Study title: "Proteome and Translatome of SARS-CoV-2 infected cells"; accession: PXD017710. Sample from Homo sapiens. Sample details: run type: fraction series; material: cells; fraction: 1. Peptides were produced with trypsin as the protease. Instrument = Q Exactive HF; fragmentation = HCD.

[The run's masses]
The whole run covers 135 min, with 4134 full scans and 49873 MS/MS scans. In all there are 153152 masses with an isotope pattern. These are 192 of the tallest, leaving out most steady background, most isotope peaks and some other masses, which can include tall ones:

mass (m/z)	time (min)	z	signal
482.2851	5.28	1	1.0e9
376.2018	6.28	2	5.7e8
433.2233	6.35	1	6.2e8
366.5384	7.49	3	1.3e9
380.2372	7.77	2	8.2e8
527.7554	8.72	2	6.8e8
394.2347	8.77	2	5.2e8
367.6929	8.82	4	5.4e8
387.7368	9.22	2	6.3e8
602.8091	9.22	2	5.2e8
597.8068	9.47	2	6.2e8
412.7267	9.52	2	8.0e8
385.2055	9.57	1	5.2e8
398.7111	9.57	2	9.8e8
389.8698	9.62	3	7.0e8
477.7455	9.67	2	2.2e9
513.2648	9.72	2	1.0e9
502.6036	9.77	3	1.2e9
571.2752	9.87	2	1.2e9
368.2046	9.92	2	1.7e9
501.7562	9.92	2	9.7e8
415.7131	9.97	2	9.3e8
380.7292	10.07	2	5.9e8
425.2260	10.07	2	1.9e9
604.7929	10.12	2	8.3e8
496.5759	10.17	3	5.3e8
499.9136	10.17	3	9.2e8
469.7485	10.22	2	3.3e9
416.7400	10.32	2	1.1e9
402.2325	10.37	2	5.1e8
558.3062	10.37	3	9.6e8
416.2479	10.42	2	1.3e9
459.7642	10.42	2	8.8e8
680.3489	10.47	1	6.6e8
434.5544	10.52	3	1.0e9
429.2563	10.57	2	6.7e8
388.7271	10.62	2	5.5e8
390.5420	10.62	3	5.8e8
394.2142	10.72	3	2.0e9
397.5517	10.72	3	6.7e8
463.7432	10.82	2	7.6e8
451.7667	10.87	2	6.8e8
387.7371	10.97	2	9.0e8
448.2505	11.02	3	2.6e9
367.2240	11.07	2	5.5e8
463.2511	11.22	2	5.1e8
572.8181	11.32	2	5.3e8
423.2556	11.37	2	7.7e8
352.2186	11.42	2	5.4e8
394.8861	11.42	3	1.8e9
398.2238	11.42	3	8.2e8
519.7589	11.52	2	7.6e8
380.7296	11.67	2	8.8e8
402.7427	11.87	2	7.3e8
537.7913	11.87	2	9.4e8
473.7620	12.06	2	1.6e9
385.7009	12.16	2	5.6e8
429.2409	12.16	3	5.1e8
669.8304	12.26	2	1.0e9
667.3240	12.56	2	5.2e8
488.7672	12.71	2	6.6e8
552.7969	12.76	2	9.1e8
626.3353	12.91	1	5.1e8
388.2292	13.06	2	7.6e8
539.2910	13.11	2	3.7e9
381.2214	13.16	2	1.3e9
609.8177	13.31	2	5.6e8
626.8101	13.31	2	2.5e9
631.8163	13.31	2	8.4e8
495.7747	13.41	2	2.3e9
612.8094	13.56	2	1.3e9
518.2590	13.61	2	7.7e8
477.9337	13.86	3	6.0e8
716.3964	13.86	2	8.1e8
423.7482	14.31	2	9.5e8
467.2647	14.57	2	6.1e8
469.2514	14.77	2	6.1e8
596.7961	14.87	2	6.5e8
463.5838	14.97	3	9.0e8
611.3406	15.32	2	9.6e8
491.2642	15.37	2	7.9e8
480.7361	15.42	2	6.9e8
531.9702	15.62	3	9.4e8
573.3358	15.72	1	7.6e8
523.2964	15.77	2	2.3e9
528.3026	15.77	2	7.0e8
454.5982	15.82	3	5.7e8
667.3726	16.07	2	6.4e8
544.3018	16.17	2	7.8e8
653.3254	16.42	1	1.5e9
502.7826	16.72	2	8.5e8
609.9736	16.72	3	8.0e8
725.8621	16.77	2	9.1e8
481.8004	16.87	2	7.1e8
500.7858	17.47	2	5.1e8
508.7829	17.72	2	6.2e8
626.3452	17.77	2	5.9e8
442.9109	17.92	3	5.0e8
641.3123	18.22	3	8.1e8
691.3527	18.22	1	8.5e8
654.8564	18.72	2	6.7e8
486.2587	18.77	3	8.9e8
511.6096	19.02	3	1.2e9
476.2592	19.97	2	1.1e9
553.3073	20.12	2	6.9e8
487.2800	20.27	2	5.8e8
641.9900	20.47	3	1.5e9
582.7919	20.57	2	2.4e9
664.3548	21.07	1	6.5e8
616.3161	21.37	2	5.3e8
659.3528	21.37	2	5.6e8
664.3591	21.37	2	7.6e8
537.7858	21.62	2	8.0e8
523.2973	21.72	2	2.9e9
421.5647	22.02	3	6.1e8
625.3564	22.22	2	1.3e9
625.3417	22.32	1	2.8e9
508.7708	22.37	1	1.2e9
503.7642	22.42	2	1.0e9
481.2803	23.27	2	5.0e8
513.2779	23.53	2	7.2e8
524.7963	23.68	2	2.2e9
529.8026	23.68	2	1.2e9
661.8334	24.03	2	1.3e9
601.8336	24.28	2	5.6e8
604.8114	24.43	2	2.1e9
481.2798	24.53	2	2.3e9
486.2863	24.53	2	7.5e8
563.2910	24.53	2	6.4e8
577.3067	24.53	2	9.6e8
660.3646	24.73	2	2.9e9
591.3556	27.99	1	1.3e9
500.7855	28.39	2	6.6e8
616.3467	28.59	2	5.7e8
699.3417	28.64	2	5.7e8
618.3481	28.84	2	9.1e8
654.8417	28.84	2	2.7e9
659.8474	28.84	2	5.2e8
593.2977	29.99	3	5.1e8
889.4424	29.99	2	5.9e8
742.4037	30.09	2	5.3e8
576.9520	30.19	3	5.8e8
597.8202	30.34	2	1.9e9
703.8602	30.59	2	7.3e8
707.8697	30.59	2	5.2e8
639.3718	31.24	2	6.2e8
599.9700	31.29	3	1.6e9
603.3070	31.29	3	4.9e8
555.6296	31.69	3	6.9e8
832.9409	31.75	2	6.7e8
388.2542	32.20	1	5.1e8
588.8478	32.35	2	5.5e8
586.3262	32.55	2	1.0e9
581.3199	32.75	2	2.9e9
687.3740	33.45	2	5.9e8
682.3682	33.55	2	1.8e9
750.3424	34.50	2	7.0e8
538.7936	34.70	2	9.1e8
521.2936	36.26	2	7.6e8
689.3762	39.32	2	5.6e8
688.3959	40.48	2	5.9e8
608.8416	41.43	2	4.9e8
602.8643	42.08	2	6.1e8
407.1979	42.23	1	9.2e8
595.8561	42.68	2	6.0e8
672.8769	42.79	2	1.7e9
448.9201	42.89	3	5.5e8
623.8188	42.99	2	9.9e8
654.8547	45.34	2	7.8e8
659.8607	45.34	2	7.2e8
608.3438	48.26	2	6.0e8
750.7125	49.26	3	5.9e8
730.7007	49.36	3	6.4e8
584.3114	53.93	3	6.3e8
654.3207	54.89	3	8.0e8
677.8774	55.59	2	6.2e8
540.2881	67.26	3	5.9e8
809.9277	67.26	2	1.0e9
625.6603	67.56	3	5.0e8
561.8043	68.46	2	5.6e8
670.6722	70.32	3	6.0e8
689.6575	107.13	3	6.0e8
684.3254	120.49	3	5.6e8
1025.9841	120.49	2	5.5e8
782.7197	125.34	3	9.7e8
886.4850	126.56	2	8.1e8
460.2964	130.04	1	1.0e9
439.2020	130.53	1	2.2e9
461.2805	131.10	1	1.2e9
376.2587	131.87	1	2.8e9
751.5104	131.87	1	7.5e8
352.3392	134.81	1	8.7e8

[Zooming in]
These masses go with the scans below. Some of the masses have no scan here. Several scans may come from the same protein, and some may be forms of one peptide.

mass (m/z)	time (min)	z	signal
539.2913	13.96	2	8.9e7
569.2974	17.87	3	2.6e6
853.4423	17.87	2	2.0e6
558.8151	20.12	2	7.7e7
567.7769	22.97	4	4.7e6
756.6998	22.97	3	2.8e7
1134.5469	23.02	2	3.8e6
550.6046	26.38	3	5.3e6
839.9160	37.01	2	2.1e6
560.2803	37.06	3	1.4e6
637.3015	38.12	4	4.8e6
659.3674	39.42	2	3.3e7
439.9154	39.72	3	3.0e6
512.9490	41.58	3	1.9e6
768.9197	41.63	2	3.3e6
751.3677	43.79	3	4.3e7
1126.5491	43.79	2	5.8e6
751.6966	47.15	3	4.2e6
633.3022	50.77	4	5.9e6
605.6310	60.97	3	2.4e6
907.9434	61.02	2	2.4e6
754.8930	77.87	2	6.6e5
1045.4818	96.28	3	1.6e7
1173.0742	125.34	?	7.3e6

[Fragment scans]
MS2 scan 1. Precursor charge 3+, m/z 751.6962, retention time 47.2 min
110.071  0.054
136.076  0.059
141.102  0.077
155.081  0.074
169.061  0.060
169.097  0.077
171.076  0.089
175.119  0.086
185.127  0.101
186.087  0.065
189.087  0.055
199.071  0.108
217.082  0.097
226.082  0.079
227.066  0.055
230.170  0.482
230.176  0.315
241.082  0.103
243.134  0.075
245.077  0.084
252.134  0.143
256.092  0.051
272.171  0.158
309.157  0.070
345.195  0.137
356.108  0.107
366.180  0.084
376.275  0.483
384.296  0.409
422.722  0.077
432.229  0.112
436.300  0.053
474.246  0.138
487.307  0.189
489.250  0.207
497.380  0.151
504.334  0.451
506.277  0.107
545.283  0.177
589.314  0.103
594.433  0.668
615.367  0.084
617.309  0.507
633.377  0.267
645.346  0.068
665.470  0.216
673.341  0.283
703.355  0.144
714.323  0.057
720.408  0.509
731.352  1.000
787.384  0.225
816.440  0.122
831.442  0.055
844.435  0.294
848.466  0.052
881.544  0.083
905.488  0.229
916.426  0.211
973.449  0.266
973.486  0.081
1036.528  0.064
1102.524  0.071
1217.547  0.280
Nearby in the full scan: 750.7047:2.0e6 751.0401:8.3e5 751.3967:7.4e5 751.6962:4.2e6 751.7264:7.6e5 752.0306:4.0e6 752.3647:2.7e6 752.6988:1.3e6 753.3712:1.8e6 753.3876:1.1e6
Marked peaks: 376.275 y1 +K[TMT6plex], 504.334 y2 +Q, 633.377 y3 +E, 720.408 y4 +S, 848.466 y5 +Q, 905.488 y6 +G, 1036.528 y7 +M, 345.195 b1 +[TMT6plex]-N[Deamidated], 432.229 b2 +S, 489.250 b3 +G, 617.309 b4 +Q, 731.352 b5 +N, 844.435 b6 +L, 973.486 b7 +E, 1102.524 b8 +E, 1217.547 b9 +D, 487.307 y2-NH3, 615.367 y3-H2O, 831.442 y5-NH3, 714.323 b5-NH3, 589.314 a4, 703.355 a5, 816.440 a6, 186.087 GQ internal, 189.087 SE-CO internal, 199.071 SE-H2O internal, 217.082 SE internal, 227.066 ED-H2O internal, 243.134 LE internal, 245.077 ED internal, 230.170 whole tag
Assignment: [TMT6plex]-N[Deamidated]SGQNLEEDMGQSEQK[TMT6plex] 0.99

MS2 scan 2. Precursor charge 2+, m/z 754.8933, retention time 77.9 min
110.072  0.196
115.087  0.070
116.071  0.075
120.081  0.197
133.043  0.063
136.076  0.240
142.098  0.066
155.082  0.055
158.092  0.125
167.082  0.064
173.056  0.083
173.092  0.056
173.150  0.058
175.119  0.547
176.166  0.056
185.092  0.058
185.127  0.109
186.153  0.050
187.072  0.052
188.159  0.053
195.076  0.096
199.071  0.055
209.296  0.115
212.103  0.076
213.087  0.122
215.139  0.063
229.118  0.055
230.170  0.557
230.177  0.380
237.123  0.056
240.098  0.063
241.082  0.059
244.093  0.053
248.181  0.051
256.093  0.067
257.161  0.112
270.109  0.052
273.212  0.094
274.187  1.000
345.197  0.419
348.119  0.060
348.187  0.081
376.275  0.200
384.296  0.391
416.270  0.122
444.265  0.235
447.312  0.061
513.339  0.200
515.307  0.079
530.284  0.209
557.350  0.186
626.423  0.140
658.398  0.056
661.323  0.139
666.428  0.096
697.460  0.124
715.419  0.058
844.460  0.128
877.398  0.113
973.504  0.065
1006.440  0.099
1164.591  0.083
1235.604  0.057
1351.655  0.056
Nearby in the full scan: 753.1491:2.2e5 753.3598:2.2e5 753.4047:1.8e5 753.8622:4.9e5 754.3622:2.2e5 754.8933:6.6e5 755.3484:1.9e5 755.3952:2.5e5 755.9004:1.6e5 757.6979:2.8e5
Marked peaks: 175.119 y1 +R, 274.187 y2 +V, 1164.591 y10, 345.197 b1 +[TMT6plex]-D, 444.265 b2 +V, 557.350 b3 +L, 658.398 b4 +T, 715.419 b5 +G, 844.460 b6 +Q[Deamidated], 973.504 b7 +E, 1235.604 b9 +FD, 158.092 y1-NH3, 257.161 y2-NH3, 416.270 a2, 120.081 Imm-F, 230.170 whole tag
Assignment: [TMT6plex]-DVLTGQ[Deamidated]EFDVR 0.99

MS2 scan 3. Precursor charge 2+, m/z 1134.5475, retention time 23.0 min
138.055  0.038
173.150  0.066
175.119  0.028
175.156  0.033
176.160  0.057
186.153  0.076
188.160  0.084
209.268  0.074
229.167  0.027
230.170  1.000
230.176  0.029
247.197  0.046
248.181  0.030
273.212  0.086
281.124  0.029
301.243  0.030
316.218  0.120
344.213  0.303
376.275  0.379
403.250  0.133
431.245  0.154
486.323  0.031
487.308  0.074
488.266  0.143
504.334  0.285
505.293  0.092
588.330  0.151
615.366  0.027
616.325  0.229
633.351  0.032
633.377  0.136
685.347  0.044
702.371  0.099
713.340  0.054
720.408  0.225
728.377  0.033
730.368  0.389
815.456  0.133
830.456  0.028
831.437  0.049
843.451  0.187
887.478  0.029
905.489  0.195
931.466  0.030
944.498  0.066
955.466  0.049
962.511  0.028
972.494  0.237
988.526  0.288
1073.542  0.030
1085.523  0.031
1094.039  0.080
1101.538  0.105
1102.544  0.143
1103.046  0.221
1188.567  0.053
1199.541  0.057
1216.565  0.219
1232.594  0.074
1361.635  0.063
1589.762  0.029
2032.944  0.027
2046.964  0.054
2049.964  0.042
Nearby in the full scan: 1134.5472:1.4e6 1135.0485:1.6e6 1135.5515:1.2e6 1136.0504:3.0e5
Against scan 1, the neutral mass is about 15.01 Da heavier. Recurring here: scan 1's y1, y2, y3, y4 and y6.
Marked peaks: 376.275 y1 +K[TMT6plex], 504.334 y2 +Q, 633.377 y3 +E, 720.408 y4 +S, 905.489 y6 +GQ, 344.213 b1 +[TMT6plex]-N, 431.245 b2 +S, 488.266 b3 +G, 616.325 b4 +Q, 730.368 b5 +N, 843.451 b6 +L, 972.494 b7 +E, 1101.538 b8 +E, 1216.565 b9 +D, 486.323 y2-H2O, 487.308 y2-NH3, 615.366 y3-H2O, 830.456 y5-H2O, 831.437 y5-NH3, 887.478 y6-H2O, 988.526 y7-CH4SO, 1232.594 y9-CH4SO, 1361.635 y10-CH4SO, 713.340 b5-NH3, 955.466 b7-NH3, 1199.541 b9-NH3, 316.218 a1, 403.250 a2, 588.330 a4, 702.371 a5, 815.456 a6, 944.498 a7, 1073.542 a8, 1188.567 a9, 1102.544 precursor-CH4SO²⁺, 230.170 whole tag, 1103.046 precursor-CH4SO²⁺ isotope
Assignment: [TMT6plex]-NSGQNLEEDM[Oxidation]GQSEQK[TMT6plex] 0.99

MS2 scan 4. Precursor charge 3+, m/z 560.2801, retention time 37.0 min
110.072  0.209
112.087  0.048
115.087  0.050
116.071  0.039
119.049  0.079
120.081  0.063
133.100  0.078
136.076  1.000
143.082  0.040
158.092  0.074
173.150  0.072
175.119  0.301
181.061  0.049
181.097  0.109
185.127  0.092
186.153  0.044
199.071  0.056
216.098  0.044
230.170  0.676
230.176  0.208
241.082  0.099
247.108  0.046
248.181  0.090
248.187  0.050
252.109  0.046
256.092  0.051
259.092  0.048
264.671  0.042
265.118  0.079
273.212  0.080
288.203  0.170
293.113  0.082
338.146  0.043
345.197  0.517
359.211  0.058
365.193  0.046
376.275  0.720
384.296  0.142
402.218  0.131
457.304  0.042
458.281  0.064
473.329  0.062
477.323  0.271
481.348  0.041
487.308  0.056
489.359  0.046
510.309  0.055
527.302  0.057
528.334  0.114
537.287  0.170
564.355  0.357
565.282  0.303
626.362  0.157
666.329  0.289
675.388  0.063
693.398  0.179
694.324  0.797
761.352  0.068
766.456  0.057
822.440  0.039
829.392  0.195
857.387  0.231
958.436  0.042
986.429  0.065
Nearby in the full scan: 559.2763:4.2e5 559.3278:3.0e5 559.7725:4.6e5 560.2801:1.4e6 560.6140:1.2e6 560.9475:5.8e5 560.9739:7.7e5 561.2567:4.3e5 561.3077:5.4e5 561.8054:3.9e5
Marked peaks: 376.275 y1 +K[TMT6plex], 477.323 y2 +T, 564.355 y3 +S, 693.398 y4 +E, 822.440 y5 +E, 345.197 b1 +[TMT6plex]-N[Deamidated], 402.218 b2 +G, 565.282 b3 +Y, 694.324 b4 +E, 857.387 b5 +Y, 986.429 b6 +E, 675.388 y4-H2O, 537.287 a3, 666.329 a4, 829.392 a5, 958.436 a6, 241.082 EE-H2O internal, 259.092 EE internal, 265.118 YE-CO internal, 293.113 YE internal, 136.076 Imm-Y, 230.170 whole tag
Assignment: [TMT6plex]-N[Deamidated]GYEYEESTK[TMT6plex] 0.99

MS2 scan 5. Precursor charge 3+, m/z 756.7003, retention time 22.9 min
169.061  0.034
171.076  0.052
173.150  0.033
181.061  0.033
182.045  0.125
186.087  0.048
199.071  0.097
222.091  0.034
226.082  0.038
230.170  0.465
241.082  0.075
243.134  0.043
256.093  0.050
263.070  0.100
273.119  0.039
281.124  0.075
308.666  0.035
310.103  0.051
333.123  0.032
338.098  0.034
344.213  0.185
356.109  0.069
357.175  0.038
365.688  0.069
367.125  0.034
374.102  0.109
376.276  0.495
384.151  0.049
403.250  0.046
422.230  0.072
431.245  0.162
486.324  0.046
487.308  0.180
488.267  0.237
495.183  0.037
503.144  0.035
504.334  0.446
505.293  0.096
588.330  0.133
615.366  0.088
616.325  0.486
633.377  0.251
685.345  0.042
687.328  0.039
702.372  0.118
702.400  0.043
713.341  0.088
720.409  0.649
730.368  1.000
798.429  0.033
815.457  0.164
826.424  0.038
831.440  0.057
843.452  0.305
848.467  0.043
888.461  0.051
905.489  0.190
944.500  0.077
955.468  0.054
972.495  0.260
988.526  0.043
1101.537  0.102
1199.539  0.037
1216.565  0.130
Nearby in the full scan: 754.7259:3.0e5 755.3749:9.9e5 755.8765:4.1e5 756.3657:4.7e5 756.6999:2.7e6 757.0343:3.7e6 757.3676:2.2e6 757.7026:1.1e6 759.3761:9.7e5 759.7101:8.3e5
Same neutral mass as scan 3, in a different charge state and at about the same time. Recurring here: that scan's b7, b8, b9, y1, y2, y3, y4 and y6.
Marked peaks: 376.276 y1 +K[TMT6plex], 504.334 y2 +Q, 633.377 y3 +E, 720.409 y4 +S, 848.467 y5 +Q, 905.489 y6 +G, 344.213 b1 +[TMT6plex]-N, 431.245 b2 +S, 488.267 b3 +G, 616.325 b4 +Q, 730.368 b5 +N, 843.452 b6 +L, 972.495 b7 +E, 1101.537 b8 +E, 1216.565 b9 +D, 486.324 y2-H2O, 487.308 y2-NH3, 615.366 y3-H2O, 702.400 y4-H2O, 831.440 y5-NH3, 888.461 y6-NH3, 988.526 y7-CH4SO, 713.341 b5-NH3, 826.424 b6-NH3, 955.468 b7-NH3, 1199.539 b9-NH3, 403.250 a2, 588.330 a4, 702.372 a5, 815.457 a6, 944.500 a7, 186.087 GQ internal, 243.134 LE internal, 263.070 DM[Oxidation] internal, 273.119 SGQ internal, 333.123 M[Oxidation]GQ internal, 357.175 NLE internal, 230.170 whole tag
Assignment: [TMT6plex]-NSGQNLEEDM[Oxidation]GQSEQK[TMT6plex] 0.99

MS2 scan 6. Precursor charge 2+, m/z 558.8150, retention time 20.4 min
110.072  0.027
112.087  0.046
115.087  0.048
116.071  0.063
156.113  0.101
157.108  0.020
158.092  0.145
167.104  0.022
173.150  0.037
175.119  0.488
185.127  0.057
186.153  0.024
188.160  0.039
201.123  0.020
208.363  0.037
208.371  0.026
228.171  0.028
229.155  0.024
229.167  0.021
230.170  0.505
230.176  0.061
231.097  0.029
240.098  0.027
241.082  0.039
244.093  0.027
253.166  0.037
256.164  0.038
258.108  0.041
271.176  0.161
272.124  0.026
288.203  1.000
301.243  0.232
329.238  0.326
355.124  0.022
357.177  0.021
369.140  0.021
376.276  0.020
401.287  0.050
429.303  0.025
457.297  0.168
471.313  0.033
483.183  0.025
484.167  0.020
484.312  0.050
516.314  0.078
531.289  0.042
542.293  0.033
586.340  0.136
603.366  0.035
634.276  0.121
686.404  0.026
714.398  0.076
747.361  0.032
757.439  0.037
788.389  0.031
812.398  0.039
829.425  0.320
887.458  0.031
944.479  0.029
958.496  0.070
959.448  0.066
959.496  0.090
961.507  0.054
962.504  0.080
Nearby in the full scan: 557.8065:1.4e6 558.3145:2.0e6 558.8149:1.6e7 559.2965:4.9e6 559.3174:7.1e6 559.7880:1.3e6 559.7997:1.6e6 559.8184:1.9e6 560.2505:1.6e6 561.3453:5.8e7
Marked peaks: 175.119 y1 +R, 288.203 y2 +L, 531.289 y4 +QD, 788.389 y6 +QE, 329.238 b1 +[TMT6plex]-V, 457.297 b2 +Q, 586.340 b3 +E, 714.398 b4 +Q, 829.425 b5 +D, 157.108 y1-H2O, 158.092 y1-NH3, 271.176 y2-NH3, 812.398 b5-NH3, 301.243 a1, 429.303 a2, 686.404 a4, 240.098 QE-H2O internal, 244.093 QD internal, 258.108 QE internal, 357.177 QDL internal, 112.087 Imm-R-NH3, 230.170 whole tag
Assignment: [TMT6plex]-VQEQDLR 0.99

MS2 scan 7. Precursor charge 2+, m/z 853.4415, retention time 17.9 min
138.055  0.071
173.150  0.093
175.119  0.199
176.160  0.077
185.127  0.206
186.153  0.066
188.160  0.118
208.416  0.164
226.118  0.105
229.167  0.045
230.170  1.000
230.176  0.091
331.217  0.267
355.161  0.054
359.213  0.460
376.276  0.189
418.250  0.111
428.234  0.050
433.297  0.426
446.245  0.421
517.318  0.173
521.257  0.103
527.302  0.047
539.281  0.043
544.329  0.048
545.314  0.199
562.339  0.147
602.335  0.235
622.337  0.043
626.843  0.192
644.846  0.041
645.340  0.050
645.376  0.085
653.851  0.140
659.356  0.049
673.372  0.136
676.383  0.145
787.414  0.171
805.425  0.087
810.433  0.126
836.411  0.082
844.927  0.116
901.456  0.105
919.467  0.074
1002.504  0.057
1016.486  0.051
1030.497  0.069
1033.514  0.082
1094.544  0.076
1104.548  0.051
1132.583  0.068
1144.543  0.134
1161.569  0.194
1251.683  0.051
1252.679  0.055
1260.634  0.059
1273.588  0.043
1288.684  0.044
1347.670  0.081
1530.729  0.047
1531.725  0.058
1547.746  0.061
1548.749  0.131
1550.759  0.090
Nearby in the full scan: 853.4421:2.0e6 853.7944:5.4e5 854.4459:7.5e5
Marked peaks: 376.276 y1 +K[TMT6plex], 433.297 y2 +G, 562.339 y3 +E, 676.383 y4 +N, 805.425 y5 +E, 919.467 y6 +N, 1033.514 y7 +N, 1104.548 y8 +A, 1161.569 y9 +G, 1260.634 y10 +V, 1347.670 y11 +S, 359.213 b1 +[TMT6plex]-E, 446.245 b2 +S, 545.314 b3 +V, 602.335 b4 +G, 673.372 b5 +A, 787.414 b6 +N, 901.456 b7 +N, 1030.497 b8 +E, 1144.543 b9 +N, 1273.588 b10 +E, 544.329 y3-H2O, 659.356 y4-NH3, 1016.486 y7-NH3, 428.234 b2-H2O, 527.302 b3-H2O, 331.217 a1, 418.250 a2, 517.318 a3, 645.376 a5, 1002.504 a8, 844.927 precursor-NH3²⁺, 230.170 whole tag
Assignment: [TMT6plex]-ESVGANNENEGK[TMT6plex] 0.99

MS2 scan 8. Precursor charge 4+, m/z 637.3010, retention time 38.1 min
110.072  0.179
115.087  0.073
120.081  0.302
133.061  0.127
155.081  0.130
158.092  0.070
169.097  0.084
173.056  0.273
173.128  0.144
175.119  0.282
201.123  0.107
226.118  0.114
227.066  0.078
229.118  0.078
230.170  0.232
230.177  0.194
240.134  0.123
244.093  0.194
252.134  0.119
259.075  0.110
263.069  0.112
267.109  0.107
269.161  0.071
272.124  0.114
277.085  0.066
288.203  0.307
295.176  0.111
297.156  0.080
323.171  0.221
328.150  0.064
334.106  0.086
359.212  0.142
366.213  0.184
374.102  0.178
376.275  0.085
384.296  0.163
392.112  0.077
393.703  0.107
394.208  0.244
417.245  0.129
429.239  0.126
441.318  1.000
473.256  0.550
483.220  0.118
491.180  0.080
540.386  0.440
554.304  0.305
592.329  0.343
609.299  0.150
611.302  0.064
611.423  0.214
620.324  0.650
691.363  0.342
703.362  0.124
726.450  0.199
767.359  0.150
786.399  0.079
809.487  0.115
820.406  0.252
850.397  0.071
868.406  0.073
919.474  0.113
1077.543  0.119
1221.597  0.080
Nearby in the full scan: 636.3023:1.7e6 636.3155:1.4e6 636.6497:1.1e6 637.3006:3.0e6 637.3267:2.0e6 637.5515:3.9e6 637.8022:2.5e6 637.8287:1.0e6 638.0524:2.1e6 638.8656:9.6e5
Marked peaks: 175.119 y1 +R, 288.203 y2 +L, 417.245 y3 +E, 554.304 y4 +H, 691.363 y5 +H, 820.406 y6 +E, 919.474 y7 +V, 1077.543 y9 +GT, 1221.597 y11 +GS, 611.302 y11²⁺, 359.212 b1 +[TMT6plex]-E, 473.256 b2 +N, 620.324 b3 +F, 767.359 b4 +M[Oxidation], 868.406 b5 +T, 158.092 y1-NH3, 703.362 b4-CH4SO, 850.397 b5-H2O, 592.329 a3, 110.072 Imm-H, 120.081 Imm-F, 230.170 whole tag
Assignment: [TMT6plex]-ENFM[Oxidation]TVDQDGSGTVEHHELR 0.99

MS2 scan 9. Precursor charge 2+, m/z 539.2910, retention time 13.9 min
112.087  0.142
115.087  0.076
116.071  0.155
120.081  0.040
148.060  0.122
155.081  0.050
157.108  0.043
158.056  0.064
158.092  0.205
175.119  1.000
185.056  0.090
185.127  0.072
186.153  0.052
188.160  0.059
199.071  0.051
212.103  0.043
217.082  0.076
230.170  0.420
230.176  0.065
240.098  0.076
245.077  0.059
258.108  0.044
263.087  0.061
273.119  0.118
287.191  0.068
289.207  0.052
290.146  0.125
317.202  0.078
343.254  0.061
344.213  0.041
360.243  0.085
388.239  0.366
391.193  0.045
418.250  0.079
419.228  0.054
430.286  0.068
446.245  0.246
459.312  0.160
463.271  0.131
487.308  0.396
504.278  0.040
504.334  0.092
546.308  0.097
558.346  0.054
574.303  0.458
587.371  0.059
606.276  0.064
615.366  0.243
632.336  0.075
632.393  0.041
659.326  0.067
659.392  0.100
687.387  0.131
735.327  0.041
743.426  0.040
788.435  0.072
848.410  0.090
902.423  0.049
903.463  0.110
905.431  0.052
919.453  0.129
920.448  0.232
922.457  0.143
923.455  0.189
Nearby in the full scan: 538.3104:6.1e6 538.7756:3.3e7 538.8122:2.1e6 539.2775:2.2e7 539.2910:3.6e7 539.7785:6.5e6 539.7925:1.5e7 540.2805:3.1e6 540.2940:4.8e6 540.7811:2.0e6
Marked peaks: 175.119 y1 +R, 290.146 y2 +D, 391.193 y3 +T, 504.278 y4 +L, 632.336 y5 +Q, 317.202 b1 +[TMT6plex]-S, 446.245 b2 +E, 574.303 b3 +Q, 687.387 b4 +L, 788.435 b5 +T, 903.463 b6 +D, 157.108 y1-H2O, 158.092 y1-NH3, 273.119 y2-NH3, 289.207 a1, 418.250 a2, 546.308 a3, 659.392 a4, 112.087 Imm-R-NH3, 230.170 whole tag
Assignment: [TMT6plex]-SEQLTDR 0.99

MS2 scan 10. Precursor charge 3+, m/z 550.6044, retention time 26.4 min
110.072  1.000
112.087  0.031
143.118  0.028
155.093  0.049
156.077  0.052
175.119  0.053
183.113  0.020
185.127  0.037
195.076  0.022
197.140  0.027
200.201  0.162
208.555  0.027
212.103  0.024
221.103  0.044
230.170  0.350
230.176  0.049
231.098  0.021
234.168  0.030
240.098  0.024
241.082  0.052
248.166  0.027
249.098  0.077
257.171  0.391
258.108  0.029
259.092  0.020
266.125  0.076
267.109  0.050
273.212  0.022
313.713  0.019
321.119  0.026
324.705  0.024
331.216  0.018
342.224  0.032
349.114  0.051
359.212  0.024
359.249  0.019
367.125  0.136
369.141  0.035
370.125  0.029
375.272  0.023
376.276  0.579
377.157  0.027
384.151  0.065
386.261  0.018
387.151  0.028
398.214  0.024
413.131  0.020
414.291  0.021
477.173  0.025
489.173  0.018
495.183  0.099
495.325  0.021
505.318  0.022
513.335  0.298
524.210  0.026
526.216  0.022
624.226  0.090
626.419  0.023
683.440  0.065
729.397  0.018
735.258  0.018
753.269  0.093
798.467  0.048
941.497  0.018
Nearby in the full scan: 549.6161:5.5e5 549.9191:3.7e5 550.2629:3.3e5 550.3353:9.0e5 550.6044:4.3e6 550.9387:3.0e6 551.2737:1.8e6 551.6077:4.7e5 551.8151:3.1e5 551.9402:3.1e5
Marked peaks: no assignments
Assignment: unidentified

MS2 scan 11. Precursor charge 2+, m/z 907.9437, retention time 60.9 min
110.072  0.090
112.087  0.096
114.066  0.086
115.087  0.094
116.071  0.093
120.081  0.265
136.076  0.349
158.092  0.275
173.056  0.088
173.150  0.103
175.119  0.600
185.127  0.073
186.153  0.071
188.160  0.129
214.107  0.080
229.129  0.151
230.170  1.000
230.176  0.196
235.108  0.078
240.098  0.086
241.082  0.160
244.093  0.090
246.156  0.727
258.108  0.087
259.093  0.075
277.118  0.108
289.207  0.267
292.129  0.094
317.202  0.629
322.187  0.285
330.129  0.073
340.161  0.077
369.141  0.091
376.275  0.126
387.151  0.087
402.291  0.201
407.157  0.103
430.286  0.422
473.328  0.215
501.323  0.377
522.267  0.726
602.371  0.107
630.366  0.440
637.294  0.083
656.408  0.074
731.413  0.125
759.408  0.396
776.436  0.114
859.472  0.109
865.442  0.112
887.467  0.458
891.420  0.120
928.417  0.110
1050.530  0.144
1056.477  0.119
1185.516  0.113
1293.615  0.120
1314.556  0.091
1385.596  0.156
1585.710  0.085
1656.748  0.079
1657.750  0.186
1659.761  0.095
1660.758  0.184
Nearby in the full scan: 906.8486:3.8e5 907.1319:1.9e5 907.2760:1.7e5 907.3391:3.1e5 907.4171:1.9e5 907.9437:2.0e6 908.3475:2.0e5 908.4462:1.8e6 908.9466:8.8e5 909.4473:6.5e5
Marked peaks: 175.119 y1 +R, 246.156 y2 +A, 522.267 y4 +FE, 637.294 y5 +D, 928.417 y7 +YQ, 1056.477 y8 +Q, 1185.516 y9 +E, 1314.556 y10 +E, 1385.596 y11 +A, 317.202 b1 +[TMT6plex]-S, 430.286 b2 +L, 501.323 b3 +A, 630.366 b4 +E, 759.408 b5 +E, 887.467 b6 +Q, 1050.530 b7 +Y, 1293.615 b9 +QD, 158.092 y1-NH3, 229.129 y2-NH3, 289.207 a1, 402.291 a2, 473.328 a3, 602.371 a4, 731.413 a5, 859.472 a6, 185.127 LA internal, 240.098 EQ-H2O internal, 241.082 EE-H2O internal, 244.093 QD internal, 258.108 EQ internal, 259.093 EE internal, 277.118 FE internal, 292.129 QY internal, 330.129 AEE internal, 369.141 EEQ-H2O internal, 387.151 EEQ internal, 407.157 YQD internal, 112.087 Imm-R-NH3, 120.081 Imm-F, 136.076 Imm-Y, 230.170 whole tag
Assignment: [TMT6plex]-SLAEEQYQDFEAR 0.99

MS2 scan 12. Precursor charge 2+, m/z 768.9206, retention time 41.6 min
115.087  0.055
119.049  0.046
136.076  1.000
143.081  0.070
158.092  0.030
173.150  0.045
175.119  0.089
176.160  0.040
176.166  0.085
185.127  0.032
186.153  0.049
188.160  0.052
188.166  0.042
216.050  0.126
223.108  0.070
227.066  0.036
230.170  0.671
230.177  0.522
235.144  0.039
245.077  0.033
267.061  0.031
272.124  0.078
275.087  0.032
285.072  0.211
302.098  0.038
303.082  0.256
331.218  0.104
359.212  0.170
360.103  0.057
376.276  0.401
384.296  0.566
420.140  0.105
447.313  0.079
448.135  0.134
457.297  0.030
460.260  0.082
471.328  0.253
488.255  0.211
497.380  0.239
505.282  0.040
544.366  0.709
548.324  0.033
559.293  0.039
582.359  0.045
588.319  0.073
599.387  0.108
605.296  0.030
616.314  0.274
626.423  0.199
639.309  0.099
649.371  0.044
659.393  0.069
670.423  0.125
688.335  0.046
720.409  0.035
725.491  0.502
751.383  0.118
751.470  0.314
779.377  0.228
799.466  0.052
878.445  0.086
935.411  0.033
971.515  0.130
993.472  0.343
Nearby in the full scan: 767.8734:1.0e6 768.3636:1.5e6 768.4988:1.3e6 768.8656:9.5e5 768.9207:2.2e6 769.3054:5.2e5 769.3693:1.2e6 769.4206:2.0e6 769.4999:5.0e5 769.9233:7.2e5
Marked peaks: 376.276 y1 +K[TMT6plex], 447.313 y2 +A, 544.366 y3 +P, 659.393 y4 +D, 359.212 b1 +[TMT6plex]-E, 488.255 b2 +E, 616.314 b3 +Q, 779.377 b4 +Y, 878.445 b5 +V, 993.472 b6 +D, 331.218 a1, 460.260 a2, 588.319 a3, 751.383 a4, 136.076 Imm-Y, 230.170 whole tag
Assignment: [TMT6plex]-EEQYVDPAK[TMT6plex] 0.99

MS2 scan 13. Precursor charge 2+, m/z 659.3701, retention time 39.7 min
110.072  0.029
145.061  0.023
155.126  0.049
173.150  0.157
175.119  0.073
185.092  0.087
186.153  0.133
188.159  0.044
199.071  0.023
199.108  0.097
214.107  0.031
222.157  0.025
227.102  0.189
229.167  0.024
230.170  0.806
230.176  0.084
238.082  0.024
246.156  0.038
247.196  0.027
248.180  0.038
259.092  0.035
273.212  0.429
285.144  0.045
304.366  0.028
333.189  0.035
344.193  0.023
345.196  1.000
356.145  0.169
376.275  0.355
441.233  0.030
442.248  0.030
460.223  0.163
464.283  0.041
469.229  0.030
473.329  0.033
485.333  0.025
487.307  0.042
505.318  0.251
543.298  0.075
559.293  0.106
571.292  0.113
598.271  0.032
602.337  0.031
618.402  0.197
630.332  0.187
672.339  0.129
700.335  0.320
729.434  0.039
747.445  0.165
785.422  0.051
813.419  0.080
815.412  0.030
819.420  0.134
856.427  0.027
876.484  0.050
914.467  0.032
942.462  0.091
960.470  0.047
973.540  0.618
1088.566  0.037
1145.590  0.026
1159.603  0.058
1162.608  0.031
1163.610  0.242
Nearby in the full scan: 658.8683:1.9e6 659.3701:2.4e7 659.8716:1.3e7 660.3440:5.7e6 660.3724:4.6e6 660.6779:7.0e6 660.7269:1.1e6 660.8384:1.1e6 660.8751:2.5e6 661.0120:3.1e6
Marked peaks: 376.275 y1 +K[TMT6plex], 505.318 y2 +E, 618.402 y3 +I, 747.445 y4 +E, 876.484 y5 +E, 973.540 y6 +P, 345.196 b1 +[TMT6plex]-D, 442.248 b2 +P, 571.292 b3 +E, 700.335 b4 +E, 813.419 b5 +I, 942.462 b6 +E, 487.307 y2-H2O, 729.434 y4-H2O, 543.298 a3, 672.339 a4, 785.422 a5, 914.467 a6, 199.108 PE-CO internal, 227.102 PE internal, 259.092 EE internal, 356.145 PEE internal, 469.229 PEEI internal, 598.271 PEEIE internal, 230.170 whole tag
Assignment: [TMT6plex]-DPEEIEK[TMT6plex] 0.85; else [TMT6plex]-DPEELEK[TMT6plex] 0.15
Mass alone cannot separate the I and L versions.

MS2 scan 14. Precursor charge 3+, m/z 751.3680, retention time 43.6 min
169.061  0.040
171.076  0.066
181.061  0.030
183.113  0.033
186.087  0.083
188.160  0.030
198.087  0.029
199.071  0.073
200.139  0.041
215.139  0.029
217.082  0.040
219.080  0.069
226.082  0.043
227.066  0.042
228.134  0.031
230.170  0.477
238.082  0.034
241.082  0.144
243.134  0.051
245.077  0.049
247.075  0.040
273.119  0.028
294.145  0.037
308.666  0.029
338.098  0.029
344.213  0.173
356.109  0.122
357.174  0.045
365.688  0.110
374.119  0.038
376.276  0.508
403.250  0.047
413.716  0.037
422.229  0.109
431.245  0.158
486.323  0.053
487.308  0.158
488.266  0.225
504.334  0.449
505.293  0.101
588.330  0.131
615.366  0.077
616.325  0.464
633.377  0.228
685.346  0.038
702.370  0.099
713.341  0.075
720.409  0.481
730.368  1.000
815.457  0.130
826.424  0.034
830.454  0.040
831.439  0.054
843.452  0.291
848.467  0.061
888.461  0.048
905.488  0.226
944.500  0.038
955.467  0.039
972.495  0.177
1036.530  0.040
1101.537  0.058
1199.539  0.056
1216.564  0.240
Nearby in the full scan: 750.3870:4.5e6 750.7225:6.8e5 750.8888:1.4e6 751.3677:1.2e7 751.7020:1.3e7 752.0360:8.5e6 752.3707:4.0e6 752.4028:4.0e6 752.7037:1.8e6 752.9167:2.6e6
Compared with scan 1, the neutral mass is about 0.98 Da lighter. Shared peaks include scan 1's y1, y2, y3, y4, y5, y6 and y7. Moved by the same mass: that scan's b1 to 344.213, b2 to 431.245, b3 to 488.266, b4 to 616.325, b5 to 730.368.
Marked peaks: 376.276 y1 +K[TMT6plex], 504.334 y2 +Q, 633.377 y3 +E, 720.409 y4 +S, 848.467 y5 +Q, 905.488 y6 +G, 1036.530 y7 +M, 344.213 b1 +[TMT6plex]-N, 431.245 b2 +S, 488.266 b3 +G, 616.325 b4 +Q, 730.368 b5 +N, 843.452 b6 +L, 972.495 b7 +E, 1101.537 b8 +E, 1216.564 b9 +D, 486.323 y2-H2O, 487.308 y2-NH3, 615.366 y3-H2O, 830.454 y5-H2O, 831.439 y5-NH3, 888.461 y6-NH3, 713.341 b5-NH3, 826.424 b6-NH3, 955.467 b7-NH3, 1199.539 b9-NH3, 403.250 a2, 588.330 a4, 702.370 a5, 815.457 a6, 944.500 a7, 186.087 GQ internal, 199.071 SE-H2O internal, 200.139 NL-CO internal, 215.139 LE-CO internal, 217.082 SE internal, 219.080 DM-CO internal, 227.066 ED-H2O internal, 228.134 NL internal, 243.134 LE internal, 245.077 ED internal, 247.075 DM internal, 273.119 SGQ internal, 356.109 EED-H2O internal, 357.174 NLE internal, 374.119 EED internal, 230.170 whole tag
Assignment: [TMT6plex]-NSGQNLEEDMGQSEQK[TMT6plex] 0.99

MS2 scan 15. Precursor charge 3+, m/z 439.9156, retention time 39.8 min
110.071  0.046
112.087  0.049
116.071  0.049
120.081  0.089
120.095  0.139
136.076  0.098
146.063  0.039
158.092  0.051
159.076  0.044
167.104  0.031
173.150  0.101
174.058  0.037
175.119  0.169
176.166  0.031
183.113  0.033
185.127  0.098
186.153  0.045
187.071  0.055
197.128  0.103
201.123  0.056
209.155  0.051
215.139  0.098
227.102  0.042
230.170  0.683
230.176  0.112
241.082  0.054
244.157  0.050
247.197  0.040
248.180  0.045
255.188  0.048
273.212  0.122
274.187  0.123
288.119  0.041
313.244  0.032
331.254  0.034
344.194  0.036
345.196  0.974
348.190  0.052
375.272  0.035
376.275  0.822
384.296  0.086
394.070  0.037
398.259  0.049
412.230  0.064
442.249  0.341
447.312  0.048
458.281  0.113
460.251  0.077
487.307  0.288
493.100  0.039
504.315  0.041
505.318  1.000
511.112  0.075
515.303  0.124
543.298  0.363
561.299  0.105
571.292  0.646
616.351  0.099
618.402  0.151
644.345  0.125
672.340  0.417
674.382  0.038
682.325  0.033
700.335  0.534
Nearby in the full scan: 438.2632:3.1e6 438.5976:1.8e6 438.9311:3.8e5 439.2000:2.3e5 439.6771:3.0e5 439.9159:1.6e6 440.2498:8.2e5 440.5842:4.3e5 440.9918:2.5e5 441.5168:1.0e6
Same neutral mass as scan 13, in a different charge state and at about the same time. The peaks in common include that scan's b1, b2, b3, b4, y1, y2 and y3.
Marked peaks: 376.275 y1 +K[TMT6plex], 505.318 y2 +E, 618.402 y3 +I, 345.196 b1 +[TMT6plex]-D, 442.249 b2 +P, 571.292 b3 +E, 700.335 b4 +E, 487.307 y2-H2O, 244.157 y2-H2O²⁺, 682.325 b4-H2O, 543.298 a3, 672.340 a4, 227.102 PE internal, 230.170 whole tag
Assignment: [TMT6plex]-DPEEIEK[TMT6plex] 0.85; else [TMT6plex]-DPEELEK[TMT6plex] 0.15
Mass alone cannot separate the I and L versions.

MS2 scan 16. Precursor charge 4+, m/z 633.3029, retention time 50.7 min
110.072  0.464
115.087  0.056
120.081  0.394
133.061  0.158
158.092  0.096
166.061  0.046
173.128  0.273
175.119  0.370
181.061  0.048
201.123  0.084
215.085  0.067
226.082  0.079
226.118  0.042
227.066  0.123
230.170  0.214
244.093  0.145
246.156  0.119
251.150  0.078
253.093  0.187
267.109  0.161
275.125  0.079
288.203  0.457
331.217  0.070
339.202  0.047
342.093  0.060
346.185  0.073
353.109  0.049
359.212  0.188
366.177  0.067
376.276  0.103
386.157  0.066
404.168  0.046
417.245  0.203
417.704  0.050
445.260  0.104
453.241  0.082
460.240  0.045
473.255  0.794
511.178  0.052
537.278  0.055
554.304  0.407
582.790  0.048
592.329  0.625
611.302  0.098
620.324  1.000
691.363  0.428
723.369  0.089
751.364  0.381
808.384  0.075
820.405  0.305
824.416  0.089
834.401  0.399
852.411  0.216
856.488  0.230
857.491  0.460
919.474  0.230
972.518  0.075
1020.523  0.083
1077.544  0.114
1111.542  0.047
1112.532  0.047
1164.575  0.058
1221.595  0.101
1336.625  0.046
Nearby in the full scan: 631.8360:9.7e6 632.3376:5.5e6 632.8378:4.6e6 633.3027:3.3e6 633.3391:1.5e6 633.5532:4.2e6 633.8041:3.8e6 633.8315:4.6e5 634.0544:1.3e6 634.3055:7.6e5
Compared with scan 8, the neutral mass is about 15.99 Da lighter. Shared peaks include that scan's y3, y4, y5, y6, y7, y9, y11 and y11²⁺. Shifted by that mass: scan 8's b4 to 751.364, b5 to 852.411.
Marked peaks: 175.119 y1 +R, 288.203 y2 +L, 417.245 y3 +E, 554.304 y4 +H, 691.363 y5 +H, 346.185 y5²⁺, 820.405 y6 +E, 919.474 y7 +V, 460.240 y7²⁺, 1020.523 y8 +T, 1077.544 y9 +G, 1164.575 y10 +S, 582.790 y10²⁺, 1221.595 y11 +G, 611.302 y11²⁺, 1336.625 y12 +D, 359.212 b1 +[TMT6plex]-E, 473.255 b2 +N, 620.324 b3 +F, 751.364 b4 +M, 852.411 b5 +T, 158.092 y1-NH3, 537.278 y4-NH3, 834.401 b5-H2O, 331.217 a1, 445.260 a2, 592.329 a3, 723.369 a4, 824.416 a5, 173.128 TV-CO internal, 201.123 TV internal, 244.093 DQ internal, 267.109 EH internal, 275.125 HH internal, 366.177 VEH internal, 386.157 EHH-H2O internal, 404.168 EHH internal, 110.072 Imm-H, 120.081 Imm-F, 230.170 whole tag
Assignment: [TMT6plex]-ENFMTVDQDGSGTVEHHELR 0.99

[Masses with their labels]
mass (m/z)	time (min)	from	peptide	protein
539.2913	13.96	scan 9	[TMT6plex]-SEQLTDR	GPD2
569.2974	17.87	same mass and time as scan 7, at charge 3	[TMT6plex]-ESVGANNENEGK[TMT6plex]	DST
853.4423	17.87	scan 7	[TMT6plex]-ESVGANNENEGK[TMT6plex]	DST
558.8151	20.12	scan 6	[TMT6plex]-VQEQDLR	CHD1L
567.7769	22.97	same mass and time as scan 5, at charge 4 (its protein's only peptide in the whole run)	[TMT6plex]-NSGQNLEEDM[Oxidation]GQSEQK[TMT6plex]	GRPEL1 (rests on one peptide)
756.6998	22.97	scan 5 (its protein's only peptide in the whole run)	[TMT6plex]-NSGQNLEEDM[Oxidation]GQSEQK[TMT6plex]	GRPEL1 (rests on one peptide)
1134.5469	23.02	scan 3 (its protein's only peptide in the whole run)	[TMT6plex]-NSGQNLEEDM[Oxidation]GQSEQK[TMT6plex]	GRPEL1 (rests on one peptide)
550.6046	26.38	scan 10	unassigned	-
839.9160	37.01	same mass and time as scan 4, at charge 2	[TMT6plex]-N[Deamidated]GYEYEESTK[TMT6plex]	WDHD1
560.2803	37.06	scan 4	[TMT6plex]-N[Deamidated]GYEYEESTK[TMT6plex]	WDHD1
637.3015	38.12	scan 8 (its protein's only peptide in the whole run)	[TMT6plex]-ENFM[Oxidation]TVDQDGSGTVEHHELR	GCA (rests on one peptide)
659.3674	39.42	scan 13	[TMT6plex]-DPEEIEK[TMT6plex]	RPSA2 (or a close relative)
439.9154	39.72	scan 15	[TMT6plex]-DPEEIEK[TMT6plex]	RPSA2 (or a close relative)
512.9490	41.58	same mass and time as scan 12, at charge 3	[TMT6plex]-EEQYVDPAK[TMT6plex]	DST
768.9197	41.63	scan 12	[TMT6plex]-EEQYVDPAK[TMT6plex]	DST
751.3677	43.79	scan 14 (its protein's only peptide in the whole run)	[TMT6plex]-NSGQNLEEDMGQSEQK[TMT6plex]	GRPEL1 (rests on one peptide)
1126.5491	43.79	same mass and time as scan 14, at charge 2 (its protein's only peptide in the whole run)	[TMT6plex]-NSGQNLEEDMGQSEQK[TMT6plex]	GRPEL1 (rests on one peptide)
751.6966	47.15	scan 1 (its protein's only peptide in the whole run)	[TMT6plex]-N[Deamidated]SGQNLEEDMGQSEQK[TMT6plex]	GRPEL1 (rests on one peptide)
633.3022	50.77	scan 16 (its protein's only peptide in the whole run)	[TMT6plex]-ENFMTVDQDGSGTVEHHELR	GCA (rests on one peptide)
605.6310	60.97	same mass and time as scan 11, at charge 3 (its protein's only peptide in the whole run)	[TMT6plex]-SLAEEQYQDFEAR	ATP9A (rests on one peptide)
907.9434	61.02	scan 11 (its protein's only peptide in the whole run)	[TMT6plex]-SLAEEQYQDFEAR	ATP9A (rests on one peptide)
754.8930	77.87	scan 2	[TMT6plex]-DVLTGQ[Deamidated]EFDVR	GPD2
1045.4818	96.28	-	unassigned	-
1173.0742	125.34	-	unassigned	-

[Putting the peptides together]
- Scans 2 and 9: 2 peptides of Glycerol-3-phosphate dehydrogenase, mitochondrial (GPD2, P43304). These scans cover residues 272-282 and 609-615 of its 727 residues.
- Scans 7 and 12: 2 peptides of Isoform 8 of Dystonin (DST, Q03001-13). These scans cover residues 13-21 and 49-60 of its 905 residues.